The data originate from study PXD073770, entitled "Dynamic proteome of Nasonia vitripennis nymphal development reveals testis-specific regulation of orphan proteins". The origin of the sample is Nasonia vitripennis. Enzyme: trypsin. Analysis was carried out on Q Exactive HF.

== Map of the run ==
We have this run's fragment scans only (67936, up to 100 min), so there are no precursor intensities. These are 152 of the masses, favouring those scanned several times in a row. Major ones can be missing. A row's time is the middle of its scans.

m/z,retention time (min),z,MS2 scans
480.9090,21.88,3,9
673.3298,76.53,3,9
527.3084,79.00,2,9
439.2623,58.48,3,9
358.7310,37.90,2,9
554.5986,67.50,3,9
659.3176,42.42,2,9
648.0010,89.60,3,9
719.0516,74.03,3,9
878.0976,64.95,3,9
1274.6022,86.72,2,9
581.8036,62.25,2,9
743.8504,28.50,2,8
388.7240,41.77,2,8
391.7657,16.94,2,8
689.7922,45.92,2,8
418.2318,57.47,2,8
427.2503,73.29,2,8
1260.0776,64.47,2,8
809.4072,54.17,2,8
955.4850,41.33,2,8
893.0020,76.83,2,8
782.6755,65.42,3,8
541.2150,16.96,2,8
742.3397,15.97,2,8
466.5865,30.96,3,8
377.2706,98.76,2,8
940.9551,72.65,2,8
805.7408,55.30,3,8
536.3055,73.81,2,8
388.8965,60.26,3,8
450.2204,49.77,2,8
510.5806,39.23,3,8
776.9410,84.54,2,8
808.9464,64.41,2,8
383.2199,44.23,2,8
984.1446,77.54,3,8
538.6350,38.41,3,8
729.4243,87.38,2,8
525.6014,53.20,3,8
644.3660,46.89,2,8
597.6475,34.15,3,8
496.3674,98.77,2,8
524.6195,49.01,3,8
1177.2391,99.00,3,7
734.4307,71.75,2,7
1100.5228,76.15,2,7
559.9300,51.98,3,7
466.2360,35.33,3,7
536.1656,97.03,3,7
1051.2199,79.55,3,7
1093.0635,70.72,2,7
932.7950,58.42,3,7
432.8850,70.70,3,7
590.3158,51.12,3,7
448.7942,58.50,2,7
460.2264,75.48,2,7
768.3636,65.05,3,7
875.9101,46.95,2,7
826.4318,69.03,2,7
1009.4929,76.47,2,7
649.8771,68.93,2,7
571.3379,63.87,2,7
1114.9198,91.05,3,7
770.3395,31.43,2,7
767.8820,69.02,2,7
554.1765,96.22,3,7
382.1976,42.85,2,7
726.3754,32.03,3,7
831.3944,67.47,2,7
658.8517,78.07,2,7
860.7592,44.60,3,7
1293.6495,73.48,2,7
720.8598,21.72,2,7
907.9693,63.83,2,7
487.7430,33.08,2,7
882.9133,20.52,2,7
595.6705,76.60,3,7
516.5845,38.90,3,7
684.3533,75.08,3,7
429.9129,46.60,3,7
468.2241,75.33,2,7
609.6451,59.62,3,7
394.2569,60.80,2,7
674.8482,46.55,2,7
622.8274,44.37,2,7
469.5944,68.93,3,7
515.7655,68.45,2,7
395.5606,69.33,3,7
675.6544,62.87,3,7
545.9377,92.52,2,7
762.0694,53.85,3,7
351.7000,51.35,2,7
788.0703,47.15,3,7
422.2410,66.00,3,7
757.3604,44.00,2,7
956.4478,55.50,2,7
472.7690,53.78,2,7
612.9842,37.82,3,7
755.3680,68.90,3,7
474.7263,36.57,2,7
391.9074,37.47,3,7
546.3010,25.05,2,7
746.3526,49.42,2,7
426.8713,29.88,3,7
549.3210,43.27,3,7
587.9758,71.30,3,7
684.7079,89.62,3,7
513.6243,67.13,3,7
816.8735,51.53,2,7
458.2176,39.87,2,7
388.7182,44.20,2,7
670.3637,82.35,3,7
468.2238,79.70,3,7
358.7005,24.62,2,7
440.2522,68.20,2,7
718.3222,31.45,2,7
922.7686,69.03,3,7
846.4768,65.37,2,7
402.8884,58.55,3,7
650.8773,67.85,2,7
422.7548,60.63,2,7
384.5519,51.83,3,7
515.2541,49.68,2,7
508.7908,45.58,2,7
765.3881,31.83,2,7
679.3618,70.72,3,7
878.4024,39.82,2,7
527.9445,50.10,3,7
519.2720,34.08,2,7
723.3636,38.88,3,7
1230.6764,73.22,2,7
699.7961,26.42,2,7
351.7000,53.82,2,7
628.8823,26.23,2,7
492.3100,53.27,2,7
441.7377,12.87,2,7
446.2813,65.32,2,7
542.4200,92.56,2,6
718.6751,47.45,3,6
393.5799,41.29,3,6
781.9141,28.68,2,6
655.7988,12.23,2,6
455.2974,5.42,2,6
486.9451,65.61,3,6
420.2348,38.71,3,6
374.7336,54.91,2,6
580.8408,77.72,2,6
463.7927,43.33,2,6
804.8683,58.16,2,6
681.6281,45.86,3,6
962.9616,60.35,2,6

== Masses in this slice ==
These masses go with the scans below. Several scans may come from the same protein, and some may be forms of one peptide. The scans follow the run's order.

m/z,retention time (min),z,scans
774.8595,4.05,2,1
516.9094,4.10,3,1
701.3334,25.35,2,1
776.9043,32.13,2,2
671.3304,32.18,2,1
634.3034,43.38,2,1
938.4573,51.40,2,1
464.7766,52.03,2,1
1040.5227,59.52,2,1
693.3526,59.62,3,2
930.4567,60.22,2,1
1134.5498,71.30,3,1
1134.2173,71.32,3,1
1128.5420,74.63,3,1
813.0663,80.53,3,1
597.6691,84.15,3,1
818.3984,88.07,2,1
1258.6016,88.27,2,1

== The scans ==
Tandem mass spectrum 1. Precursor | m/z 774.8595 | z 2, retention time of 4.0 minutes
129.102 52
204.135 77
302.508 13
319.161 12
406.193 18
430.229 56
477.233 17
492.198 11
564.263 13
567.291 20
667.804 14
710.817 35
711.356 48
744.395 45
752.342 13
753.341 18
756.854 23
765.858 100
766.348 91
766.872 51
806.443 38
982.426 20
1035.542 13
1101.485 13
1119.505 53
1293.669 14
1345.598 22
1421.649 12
Fragment annotation: 204.14 = y2, 319.16 = y3, 406.19 = y4, 477.23 = y5, 564.26 = y6, 752.34 = y8, 982.43 = y10, 1119.51 = y11, 710.82 = y14++, 430.23 = b4, 567.29 = b5, 1345.60 = b13, 129.10 = y1-H2O, 1101.49 = y11-H2O, 765.86 = precursor-H2O++, 766.35 = precursor-NH3++
Sequences that fit:
- KSVDHTETSSASDGK (prob. 99%)
Source protein: Microtubule-associated protein futsch (A0A7M7HGD8)

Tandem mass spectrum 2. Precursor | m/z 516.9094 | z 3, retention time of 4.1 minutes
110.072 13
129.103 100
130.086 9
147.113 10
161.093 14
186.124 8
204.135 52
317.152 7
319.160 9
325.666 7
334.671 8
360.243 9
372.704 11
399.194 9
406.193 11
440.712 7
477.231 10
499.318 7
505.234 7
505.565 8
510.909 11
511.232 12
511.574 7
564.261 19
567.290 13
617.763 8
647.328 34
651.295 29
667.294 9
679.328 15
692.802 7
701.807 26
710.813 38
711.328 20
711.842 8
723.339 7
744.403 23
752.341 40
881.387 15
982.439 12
The same neutral mass as scan 1, in a different charge state and at about the same time. The peaks in common include scan 1's y2, y3, y4, y5, y6, y8, y10 and y14++.
Fragment annotation: 147.11 = y1, 204.14 = y2, 319.16 = y3, 406.19 = y4, 477.23 = y5, 564.26 = y6, 651.30 = y7, 752.34 = y8, 881.39 = y9, 982.44 = y10, 617.76 = y12++, 667.29 = y13++, 710.81 = y14++, 567.29 = b5, 334.67 = b6++, 399.19 = b7++, 701.81 = b14++, 129.10 = y1-H2O, 130.09 = y1-NH3, 186.12 = y2-H2O, 325.67 = b6-H2O++, 440.71 = b8-H2O++, 692.80 = b14-H2O++, 510.91 = precursor-H2O+++, 511.23 = precursor-NH3+++, 110.07 = H immonium
Sequences that fit:
- KSVDHTETSSASDGK (prob. 99%)
Source protein: Microtubule-associated protein futsch (A0A7M7HGD8)

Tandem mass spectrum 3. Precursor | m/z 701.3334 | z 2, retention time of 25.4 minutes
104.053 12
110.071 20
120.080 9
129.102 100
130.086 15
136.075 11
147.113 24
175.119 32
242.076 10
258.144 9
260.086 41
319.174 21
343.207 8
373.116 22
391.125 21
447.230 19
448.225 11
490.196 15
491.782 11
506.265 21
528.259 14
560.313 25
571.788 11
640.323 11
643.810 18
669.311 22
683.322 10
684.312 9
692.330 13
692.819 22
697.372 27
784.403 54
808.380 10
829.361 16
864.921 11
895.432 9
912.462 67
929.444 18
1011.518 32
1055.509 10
Fragment annotation: 175.12 = y1, 319.17 = y3, 447.23 = y4, 560.31 = y5, 697.37 = y6, 784.40 = y7, 912.46 = y8, 1011.52 = y9, 506.27 = y9++, 571.79 = y10++, 643.81 = y12++, 260.09 = b3, 391.13 = b4, 490.20 = b5, 895.43 = y8-NH3, 448.23 = y8-NH3++, 242.08 = b3-H2O, 373.12 = b4-H2O, 692.33 = precursor-H2O++, 692.82 = precursor-NH3++, 104.05 = M immonium, 110.07 = H immonium
Sequences that fit:
- DGSMVQSHLQSGR (prob. 99%)
Source protein: Microtubule-associated protein futsch (A0A7M7HGD8)

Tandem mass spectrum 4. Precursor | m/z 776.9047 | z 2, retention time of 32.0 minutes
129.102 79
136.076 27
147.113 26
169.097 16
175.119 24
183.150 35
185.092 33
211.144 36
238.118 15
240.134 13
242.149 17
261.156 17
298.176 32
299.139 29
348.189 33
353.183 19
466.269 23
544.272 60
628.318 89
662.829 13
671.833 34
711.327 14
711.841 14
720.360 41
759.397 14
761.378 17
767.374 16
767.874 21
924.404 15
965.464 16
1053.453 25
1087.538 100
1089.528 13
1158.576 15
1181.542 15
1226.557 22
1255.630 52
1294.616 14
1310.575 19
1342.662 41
Fragment annotation: 147.11 = y1, 261.16 = y2, 348.19 = y3, 761.38 = y7, 1087.54 = y10, 544.27 = y10++, 1158.58 = y11, 1255.63 = y12, 628.32 = y12++, 1342.66 = y13, 671.83 = y13++, 720.36 = y14++, 211.14 = b2, 298.18 = b3, 466.27 = b5, 129.10 = y1-H2O, 662.83 = y13-H2O++, 711.84 = y14-NH3++, 1089.53 = b11-NH3, 183.15 = a2, 169.10 = internal PA, 185.09 = internal PS, 353.18 = internal PSPA
Sequences that fit:
- LPSPAPTQANEVSNK (prob. 99%)
Source protein: Microtubule-associated protein futsch (A0A7M7HGD8)

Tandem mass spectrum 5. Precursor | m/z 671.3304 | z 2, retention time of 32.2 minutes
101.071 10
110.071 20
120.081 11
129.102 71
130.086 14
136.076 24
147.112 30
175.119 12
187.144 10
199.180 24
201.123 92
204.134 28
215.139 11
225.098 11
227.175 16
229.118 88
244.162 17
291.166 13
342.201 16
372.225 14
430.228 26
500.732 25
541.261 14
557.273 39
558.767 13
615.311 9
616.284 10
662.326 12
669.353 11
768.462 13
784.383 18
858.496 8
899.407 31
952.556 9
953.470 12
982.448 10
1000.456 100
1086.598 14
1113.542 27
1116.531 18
Fragment annotation: 147.11 = y1, 204.13 = y2, 291.17 = y3, 541.26 = y5, 669.35 = y6, 784.38 = y7, 899.41 = y8, 1000.46 = y9, 500.73 = y9++, 1113.54 = y10, 557.27 = y10++, 229.12 = b2, 342.20 = b3, 129.10 = y1-H2O, 130.09 = y1-NH3, 982.45 = y9-H2O, 201.12 = a2, 662.33 = precursor-H2O++, 187.14 = internal IT-CO, 199.18 = internal LI-CO, 215.14 = internal IT, 227.18 = internal LI, 136.08 = Y immonium
Sequences that fit:
- DLITDDKSYSGK (prob. 99%)
Source protein: Microtubule-associated protein futsch (A0A7M7HGD8)

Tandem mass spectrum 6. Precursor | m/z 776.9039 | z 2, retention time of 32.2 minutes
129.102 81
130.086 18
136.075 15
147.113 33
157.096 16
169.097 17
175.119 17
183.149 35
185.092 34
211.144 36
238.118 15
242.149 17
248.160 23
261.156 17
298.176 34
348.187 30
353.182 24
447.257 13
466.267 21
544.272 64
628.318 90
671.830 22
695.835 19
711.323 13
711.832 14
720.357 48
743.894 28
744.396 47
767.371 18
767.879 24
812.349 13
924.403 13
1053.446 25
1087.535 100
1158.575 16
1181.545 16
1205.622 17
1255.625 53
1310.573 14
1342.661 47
Same precursor as scan 4 and at about the same time. Shared peaks include scan 4's y10, y10++, y11, y12, y12++, y13, y13++ and y14++.
Fragment annotation: 147.11 = y1, 261.16 = y2, 348.19 = y3, 447.26 = y4, 1087.54 = y10, 544.27 = y10++, 1158.58 = y11, 1255.63 = y12, 628.32 = y12++, 1342.66 = y13, 671.83 = y13++, 720.36 = y14++, 211.14 = b2, 298.18 = b3, 466.27 = b5, 1205.62 = b12, 129.10 = y1-H2O, 130.09 = y1-NH3, 183.15 = a2, 157.10 = internal PS-CO, 169.10 = internal PA, 185.09 = internal PS, 353.18 = internal PSPA
Sequences that fit:
- LPSPAPTQANEVSNK (prob. 99%)
Source protein: Microtubule-associated protein futsch (A0A7M7HGD8)

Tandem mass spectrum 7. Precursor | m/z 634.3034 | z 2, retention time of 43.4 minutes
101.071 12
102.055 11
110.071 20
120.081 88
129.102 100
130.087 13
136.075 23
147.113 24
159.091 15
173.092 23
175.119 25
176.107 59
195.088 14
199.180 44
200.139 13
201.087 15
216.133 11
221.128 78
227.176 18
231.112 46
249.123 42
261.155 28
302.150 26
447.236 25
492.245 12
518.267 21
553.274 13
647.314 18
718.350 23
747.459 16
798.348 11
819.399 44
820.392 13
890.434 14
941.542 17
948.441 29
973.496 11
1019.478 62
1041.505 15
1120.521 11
Fragment annotation: 147.11 = y1, 261.16 = y2, 447.24 = y3, 518.27 = y4, 647.31 = y5, 718.35 = y6, 819.40 = y7, 948.44 = y8, 1019.48 = y9, 1120.52 = y10, 249.12 = b2, 129.10 = y1-H2O, 130.09 = y1-NH3, 231.11 = b2-H2O, 302.15 = b3-H2O, 221.13 = a2, 173.09 = internal TA, 201.09 = internal AE, 102.06 = E immonium, 120.08 = F immonium, 159.09 = W immonium
Sequences that fit:
- FTAETAEAWNK (prob. 99%)
Source protein: Globin domain-containing protein (A0A7M7QNE8)

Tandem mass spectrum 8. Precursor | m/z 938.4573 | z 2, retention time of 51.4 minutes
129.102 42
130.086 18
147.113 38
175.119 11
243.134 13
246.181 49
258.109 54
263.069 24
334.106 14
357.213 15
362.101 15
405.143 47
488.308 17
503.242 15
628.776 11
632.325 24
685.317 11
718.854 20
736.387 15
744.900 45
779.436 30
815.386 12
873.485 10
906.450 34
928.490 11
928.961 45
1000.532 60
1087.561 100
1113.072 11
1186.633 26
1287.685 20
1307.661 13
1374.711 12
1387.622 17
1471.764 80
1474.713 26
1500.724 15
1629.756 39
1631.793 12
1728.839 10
Fragment annotation: 147.11 = y1, 632.33 = y5, 1000.53 = y9, 1087.56 = y10, 1186.63 = y11, 1287.69 = y12, 1374.71 = y13, 1471.76 = y14, 736.39 = y14++, 258.11 = b3, 405.14 = b4, 129.10 = y1-H2O, 130.09 = y1-NH3, 906.45 = precursor-CH4SO++, 243.13 = internal LE, 263.07 = internal DM[Oxidation], 334.11 = internal ADM[Oxidation]
Sequences that fit:
- AADM[Oxidation]PSTVSPSAINLEEK (prob. 99%)
Source protein: Microtubule-associated protein futsch (A0A7M7HGD8)

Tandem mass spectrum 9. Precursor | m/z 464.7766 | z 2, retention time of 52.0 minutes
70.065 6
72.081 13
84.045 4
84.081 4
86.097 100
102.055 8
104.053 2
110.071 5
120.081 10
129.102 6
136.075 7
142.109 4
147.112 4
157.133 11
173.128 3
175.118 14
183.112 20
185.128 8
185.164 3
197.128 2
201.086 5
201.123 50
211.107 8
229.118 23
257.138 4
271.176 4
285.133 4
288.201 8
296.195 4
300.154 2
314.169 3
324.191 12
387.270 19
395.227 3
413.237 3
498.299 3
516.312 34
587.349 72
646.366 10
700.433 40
Fragment annotation: 175.12 = y1, 288.20 = y2, 387.27 = y3, 516.31 = y4, 587.35 = y5, 700.43 = y6, 229.12 = b2, 413.24 = b4, 271.18 = y2-NH3, 498.30 = y4-H2O, 211.11 = b2-H2O, 324.19 = b3-H2O, 395.23 = b4-H2O, 102.06 = a1, 201.12 = a2, 157.13 = internal IA-CO, 185.13 = internal IA, 201.09 = internal AE, 300.15 = internal AEV, 314.17 = internal IAE, 72.08 = V immonium, 84.05 = E-H2O immonium, 86.10 = L/I immonium
Sequences that fit:
- EVIAEVLR (prob. 99%)
Source protein: Globin domain-containing protein (A0A7M7QNE8)

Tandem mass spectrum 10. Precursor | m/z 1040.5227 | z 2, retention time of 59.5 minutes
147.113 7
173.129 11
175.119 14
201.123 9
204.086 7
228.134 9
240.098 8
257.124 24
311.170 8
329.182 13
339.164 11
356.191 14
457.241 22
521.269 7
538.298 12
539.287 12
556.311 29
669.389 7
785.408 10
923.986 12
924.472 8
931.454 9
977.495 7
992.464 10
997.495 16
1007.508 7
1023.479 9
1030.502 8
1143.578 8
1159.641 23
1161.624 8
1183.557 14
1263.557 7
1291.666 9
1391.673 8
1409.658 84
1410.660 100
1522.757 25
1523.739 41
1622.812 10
Fragment annotation: 147.11 = y1, 785.41 = y6, 997.50 = y8, 1183.56 = y10, 1409.66 = y12, 1522.76 = y13, 201.12 = b2, 329.18 = b3, 457.24 = b4, 556.31 = b5, 669.39 = b6, 311.17 = b3-H2O, 538.30 = b5-H2O, 539.29 = b5-NH3, 173.13 = a2, 1030.50 = precursor-H2O++, 228.13 = internal VQ, 257.12 = internal QQ, 356.19 = internal VQQ, 1410.66 = y12 13C
Sequences that fit:
- TVQQVLPEGEPDEFSFKK with an M+2 precursor (prob. 99%)
Source protein: Microtubule-associated protein futsch (A0A7M7HGD8)

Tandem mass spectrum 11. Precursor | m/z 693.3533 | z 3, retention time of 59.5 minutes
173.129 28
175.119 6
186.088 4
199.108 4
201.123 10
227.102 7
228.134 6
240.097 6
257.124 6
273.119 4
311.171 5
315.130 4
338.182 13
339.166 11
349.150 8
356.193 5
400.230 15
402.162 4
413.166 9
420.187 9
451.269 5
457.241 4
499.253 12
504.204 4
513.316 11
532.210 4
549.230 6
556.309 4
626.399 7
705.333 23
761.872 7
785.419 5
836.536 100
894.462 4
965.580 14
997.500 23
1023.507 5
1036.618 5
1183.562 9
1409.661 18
Fragment annotation: 785.42 = y6, 997.50 = y8, 499.25 = y8++, 1183.56 = y10, 1409.66 = y12, 705.33 = y12++, 761.87 = y13++, 201.12 = b2, 457.24 = b4, 556.31 = b5, 311.17 = b3-H2O, 173.13 = a2, 356.19 = internal VQQ, 413.17 = internal PEGE
Sequences that fit:
- TVQQVLPEGEPDEFSFKK (prob. 90%)
Source protein: Microtubule-associated protein futsch (A0A7M7HGD8)
Probable co-eluting peptide: FSNAEPIILPQR (2+), giving 175.12 = y1, 349.15 = b3, 400.23 = y3, 420.19 = b4, 513.32 = y4, 549.23 = b5, 626.40 = y5, 836.54 = y7, 965.58 = y8, 1036.62 = y9

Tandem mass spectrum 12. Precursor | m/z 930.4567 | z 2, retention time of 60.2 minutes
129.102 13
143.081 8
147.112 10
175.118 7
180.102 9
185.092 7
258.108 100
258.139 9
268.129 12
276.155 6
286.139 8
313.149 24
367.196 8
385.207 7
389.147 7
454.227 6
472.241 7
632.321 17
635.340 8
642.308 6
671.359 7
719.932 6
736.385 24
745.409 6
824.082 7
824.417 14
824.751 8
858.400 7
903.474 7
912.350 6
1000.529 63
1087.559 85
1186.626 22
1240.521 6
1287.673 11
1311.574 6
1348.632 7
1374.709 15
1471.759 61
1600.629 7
Compared with scan 8, the neutral mass is about 16.00 Da lighter. The peaks in common include scan 8's y5, y9, y10, y11, y12, y13, y14 and y14++. Moved by the same mass: that scan's b4 to 389.15.
Fragment annotation: 147.11 = y1, 276.16 = y2, 632.32 = y5, 745.41 = y6, 903.47 = y8, 1000.53 = y9, 1087.56 = y10, 1186.63 = y11, 1287.67 = y12, 1374.71 = y13, 1471.76 = y14, 736.39 = y14++, 143.08 = b2, 258.11 = b3, 389.15 = b4, 129.10 = y1-H2O, 635.34 = y12-H2O++, 185.09 = internal PS, 268.13 = internal PST-H2O, 286.14 = internal PST, 385.21 = internal PSTV, 472.24 = internal PSTVS
Sequences that fit:
- AADMPSTVSPSAINLEEK (prob. 99%)
Source protein: Microtubule-associated protein futsch (A0A7M7HGD8)

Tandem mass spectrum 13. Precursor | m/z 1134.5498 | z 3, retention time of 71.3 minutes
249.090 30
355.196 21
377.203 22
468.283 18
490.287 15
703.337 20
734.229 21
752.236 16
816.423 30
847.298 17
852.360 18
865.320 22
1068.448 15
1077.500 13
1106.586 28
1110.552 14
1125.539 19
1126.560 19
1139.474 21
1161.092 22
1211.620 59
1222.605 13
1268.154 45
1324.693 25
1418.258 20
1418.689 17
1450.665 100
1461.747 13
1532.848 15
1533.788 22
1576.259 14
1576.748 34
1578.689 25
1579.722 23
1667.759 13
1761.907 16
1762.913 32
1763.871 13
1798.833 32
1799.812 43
Fragment annotation: 377.20 = y3, 490.29 = y4, 1762.91 = y16, 1110.55 = y20++, 1161.09 = y21++, 1211.62 = y22++, 1268.15 = y23++, 1324.69 = y24++, 1576.26 = y29++, 249.09 = b2, 752.24 = b7, 865.32 = b8, 734.23 = b7-H2O, 847.30 = b8-H2O, 1576.75 = y29++ 13C
Sequences that fit:
- TM[Oxidation]SDDGEIITTTQEVTEATNEKGETIVITEK with an M+2 precursor (prob. 90%)
Source protein: Microtubule-associated protein futsch (A0A7M7HGD8)

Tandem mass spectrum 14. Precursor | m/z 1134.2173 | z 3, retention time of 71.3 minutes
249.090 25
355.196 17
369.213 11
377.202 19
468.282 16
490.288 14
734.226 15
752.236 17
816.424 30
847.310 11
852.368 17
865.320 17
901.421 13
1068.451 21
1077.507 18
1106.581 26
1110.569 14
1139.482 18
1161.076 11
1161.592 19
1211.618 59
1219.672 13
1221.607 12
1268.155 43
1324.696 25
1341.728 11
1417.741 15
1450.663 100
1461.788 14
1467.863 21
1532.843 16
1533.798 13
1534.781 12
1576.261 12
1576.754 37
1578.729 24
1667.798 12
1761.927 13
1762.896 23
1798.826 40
Fragment annotation: 377.20 = y3, 490.29 = y4, 1461.79 = y13, 1532.84 = y14, 1762.90 = y16, 1110.57 = y20++, 1161.08 = y21++, 1211.62 = y22++, 1268.16 = y23++, 1324.70 = y24++, 1417.74 = y26++, 1576.26 = y29++, 249.09 = b2, 752.24 = b7, 865.32 = b8, 734.23 = b7-H2O, 847.31 = b8-H2O, 1576.75 = y29++ 13C
Sequences that fit:
- TM[Oxidation]SDDGEIITTTQEVTEATNEKGETIVITEK with an M+1 precursor (prob. 90%)
Source protein: Microtubule-associated protein futsch (A0A7M7HGD8)

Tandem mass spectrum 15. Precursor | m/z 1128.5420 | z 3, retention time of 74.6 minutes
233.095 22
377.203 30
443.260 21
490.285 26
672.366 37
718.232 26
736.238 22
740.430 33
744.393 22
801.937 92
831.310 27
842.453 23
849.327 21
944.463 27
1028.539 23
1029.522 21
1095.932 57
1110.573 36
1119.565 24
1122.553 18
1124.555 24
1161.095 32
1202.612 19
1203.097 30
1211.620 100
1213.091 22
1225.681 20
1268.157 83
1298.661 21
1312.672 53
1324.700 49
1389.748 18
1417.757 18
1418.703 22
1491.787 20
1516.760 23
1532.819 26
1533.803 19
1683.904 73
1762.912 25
Fragment annotation: 377.20 = y3, 490.29 = y4, 1532.82 = y14, 1762.91 = y16, 1110.57 = y20++, 1161.10 = y21++, 1211.62 = y22++, 1268.16 = y23++, 1324.70 = y24++, 1417.76 = y26++, 233.10 = b2, 736.24 = b7, 849.33 = b8, 672.37 = y12-NH3++, 1202.61 = y22-H2O++, 1203.10 = y22-NH3++, 718.23 = b7-H2O, 831.31 = b8-H2O, 1122.55 = precursor-H2O+++
Sequences that fit:
- TMSDDGEIITTTQEVTEATNEKGETIVITEK (prob. 90%)
Source protein: Microtubule-associated protein futsch (A0A7M7HGD8)

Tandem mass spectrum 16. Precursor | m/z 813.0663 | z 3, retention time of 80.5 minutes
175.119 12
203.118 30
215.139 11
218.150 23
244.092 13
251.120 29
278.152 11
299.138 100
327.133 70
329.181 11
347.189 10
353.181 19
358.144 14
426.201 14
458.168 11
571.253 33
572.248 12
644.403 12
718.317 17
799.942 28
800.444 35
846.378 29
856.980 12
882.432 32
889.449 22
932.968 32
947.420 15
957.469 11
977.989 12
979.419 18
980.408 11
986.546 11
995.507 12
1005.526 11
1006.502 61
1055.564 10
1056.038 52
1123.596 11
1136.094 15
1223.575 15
Fragment annotation: 218.15 = y2, 347.19 = y3, 644.40 = y6, 889.45 = y16++, 932.97 = y17++, 1006.50 = y18++, 1056.04 = y19++, 327.13 = b2, 426.20 = b3, 947.42 = b8, 329.18 = y3-H2O, 299.14 = a2
Sequences that fit:
- YYVFSGTEPSREVYDALLEAK (prob. 90%)
Source protein: Microtubule-associated protein futsch (A0A7M7HGD8)

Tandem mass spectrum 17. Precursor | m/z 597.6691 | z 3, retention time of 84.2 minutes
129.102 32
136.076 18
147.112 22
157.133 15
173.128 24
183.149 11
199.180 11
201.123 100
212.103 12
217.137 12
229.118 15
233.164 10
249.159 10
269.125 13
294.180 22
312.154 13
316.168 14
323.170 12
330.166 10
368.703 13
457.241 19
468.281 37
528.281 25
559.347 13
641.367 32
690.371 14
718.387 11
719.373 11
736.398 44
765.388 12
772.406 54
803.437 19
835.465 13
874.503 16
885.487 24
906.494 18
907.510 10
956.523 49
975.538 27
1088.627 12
Fragment annotation: 147.11 = y1, 294.18 = y2, 457.24 = y3, 528.28 = y4, 641.37 = y5, 772.41 = y6, 885.49 = y7, 956.52 = y8, 468.28 = b4, 736.40 = b7, 368.70 = b7++, 835.47 = b8, 906.49 = b9, 129.10 = y1-H2O, 718.39 = b7-H2O, 719.37 = b7-NH3, 212.10 = internal PN, 269.13 = internal PNG, 316.17 = internal AIM, 136.08 = Y immonium
Sequences that fit:
- KEPIPNGVAIMLAYFK (prob. 99%)
Source protein: Globin domain-containing protein (A0A7M7QNE8)

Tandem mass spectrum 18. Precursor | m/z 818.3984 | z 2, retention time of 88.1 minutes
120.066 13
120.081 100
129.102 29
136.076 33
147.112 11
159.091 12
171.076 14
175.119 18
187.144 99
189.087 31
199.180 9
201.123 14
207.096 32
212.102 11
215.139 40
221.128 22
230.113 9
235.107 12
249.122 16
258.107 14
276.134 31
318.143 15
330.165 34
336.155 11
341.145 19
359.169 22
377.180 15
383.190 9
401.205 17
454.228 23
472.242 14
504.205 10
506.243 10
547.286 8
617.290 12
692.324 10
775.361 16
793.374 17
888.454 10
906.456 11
Fragment annotation: 120.07 = y1, 207.10 = y2, 215.14 = b2, 330.17 = b3, 401.21 = b4, 472.24 = b5, 793.37 = b8, 906.46 = b9, 189.09 = y2-H2O, 336.16 = y3-H2O, 383.19 = b4-H2O, 454.23 = b5-H2O, 617.29 = b6-H2O, 775.36 = b8-H2O, 888.45 = b9-H2O, 187.14 = a2, 212.10 = internal QT-H2O, 221.13 = internal TF-CO, 230.11 = internal QT, 235.11 = internal AY, 249.12 = internal TF, 258.11 = internal DAA, 276.13 = internal FQ, 359.17 = internal FQT-H2O, 377.18 = internal FQT, 120.08 = F immonium, 136.08 = Y immonium
Sequences that fit:
- TIDAAYTGIFQTFST (prob. 98%)
Source protein: Globin domain-containing protein (A0A7M7QNE8)

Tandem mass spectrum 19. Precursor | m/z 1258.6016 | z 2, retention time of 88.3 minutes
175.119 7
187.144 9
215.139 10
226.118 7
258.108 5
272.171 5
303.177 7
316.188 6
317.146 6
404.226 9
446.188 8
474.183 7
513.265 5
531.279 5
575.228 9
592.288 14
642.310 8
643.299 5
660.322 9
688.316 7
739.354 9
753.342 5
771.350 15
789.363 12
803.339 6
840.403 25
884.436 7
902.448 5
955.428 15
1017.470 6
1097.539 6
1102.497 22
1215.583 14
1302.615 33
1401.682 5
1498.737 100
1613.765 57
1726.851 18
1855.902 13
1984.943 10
Fragment annotation: 175.12 = y1, 303.18 = y3, 404.23 = y4, 592.29 = y6, 739.35 = y7, 840.40 = y8, 955.43 = y9, 1102.50 = y10, 1215.58 = y11, 1302.62 = y12, 1401.68 = y13, 1498.74 = y14, 1613.77 = y15, 1726.85 = y16, 1855.90 = y17, 1984.94 = y18, 215.14 = b2, 316.19 = b3, 531.28 = b5, 660.32 = b6, 789.36 = b7, 902.45 = b8, 1017.47 = b9, 513.27 = b5-H2O, 642.31 = b6-H2O, 643.30 = b6-NH3, 771.35 = b7-H2O, 884.44 = b8-H2O, 187.14 = a2, 258.11 = internal QE, 317.15 = internal TSQ, 446.19 = internal TSQE, 474.18 = internal SQEE
Sequences that fit:
- TITSQEEIDPVSLFDTFGMTGAR with an M+1 precursor (prob. 99%)
Source protein: Microtubule-associated protein futsch (A0A7M7HGD8)

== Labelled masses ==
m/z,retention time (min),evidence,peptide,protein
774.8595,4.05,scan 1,KSVDHTETSSASDGK,Microtubule-associated protein futsch (A0A7M7HGD8)
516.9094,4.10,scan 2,KSVDHTETSSASDGK,Microtubule-associated protein futsch (A0A7M7HGD8)
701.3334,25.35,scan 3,DGSMVQSHLQSGR,Microtubule-associated protein futsch (A0A7M7HGD8)
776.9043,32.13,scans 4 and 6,LPSPAPTQANEVSNK,Microtubule-associated protein futsch (A0A7M7HGD8)
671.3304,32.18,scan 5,DLITDDKSYSGK,Microtubule-associated protein futsch (A0A7M7HGD8)
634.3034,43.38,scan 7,FTAETAEAWNK,Globin domain-containing protein (A0A7M7QNE8)
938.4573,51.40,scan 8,AADM[Oxidation]PSTVSPSAINLEEK,Microtubule-associated protein futsch (A0A7M7HGD8)
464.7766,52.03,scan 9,EVIAEVLR,Globin domain-containing protein (A0A7M7QNE8)
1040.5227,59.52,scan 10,TVQQVLPEGEPDEFSFKK with an M+2 precursor,Microtubule-associated protein futsch (A0A7M7HGD8)
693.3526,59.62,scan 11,TVQQVLPEGEPDEFSFKK,Microtubule-associated protein futsch (A0A7M7HGD8)
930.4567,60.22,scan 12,AADMPSTVSPSAINLEEK,Microtubule-associated protein futsch (A0A7M7HGD8)
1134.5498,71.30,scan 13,TM[Oxidation]SDDGEIITTTQEVTEATNEKGETIVITEK with an M+2 precursor,Microtubule-associated protein futsch (A0A7M7HGD8)
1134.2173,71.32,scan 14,TM[Oxidation]SDDGEIITTTQEVTEATNEKGETIVITEK with an M+1 precursor,Microtubule-associated protein futsch (A0A7M7HGD8)
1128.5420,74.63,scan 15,TMSDDGEIITTTQEVTEATNEKGETIVITEK,Microtubule-associated protein futsch (A0A7M7HGD8)
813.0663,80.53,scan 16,YYVFSGTEPSREVYDALLEAK,Microtubule-associated protein futsch (A0A7M7HGD8)
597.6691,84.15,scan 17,KEPIPNGVAIMLAYFK,Globin domain-containing protein (A0A7M7QNE8)
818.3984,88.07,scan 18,TIDAAYTGIFQTFST,Globin domain-containing protein (A0A7M7QNE8)
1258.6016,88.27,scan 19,TITSQEEIDPVSLFDTFGMTGAR with an M+1 precursor,Microtubule-associated protein futsch (A0A7M7HGD8)

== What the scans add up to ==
- Scans 1, 2, 3, 4, 5, 6, 8, 10, 11, 12, 13, 14, 15, 16 and 19: 9 peptides of Microtubule-associated protein futsch (A0A7M7HGD8). These scans cover residues 4747-4802, 4865-4876, 4908-4920, 4954-4984, 5103-5120, 5247-5261 and 5337-5357 of its 5421 residues.
- Scans 7, 9, 17 and 18: 4 peptides of Globin domain-containing protein (A0A7M7QNE8). These scans cover residues 119-134, 210-217 and 224-249 of its 249 residues.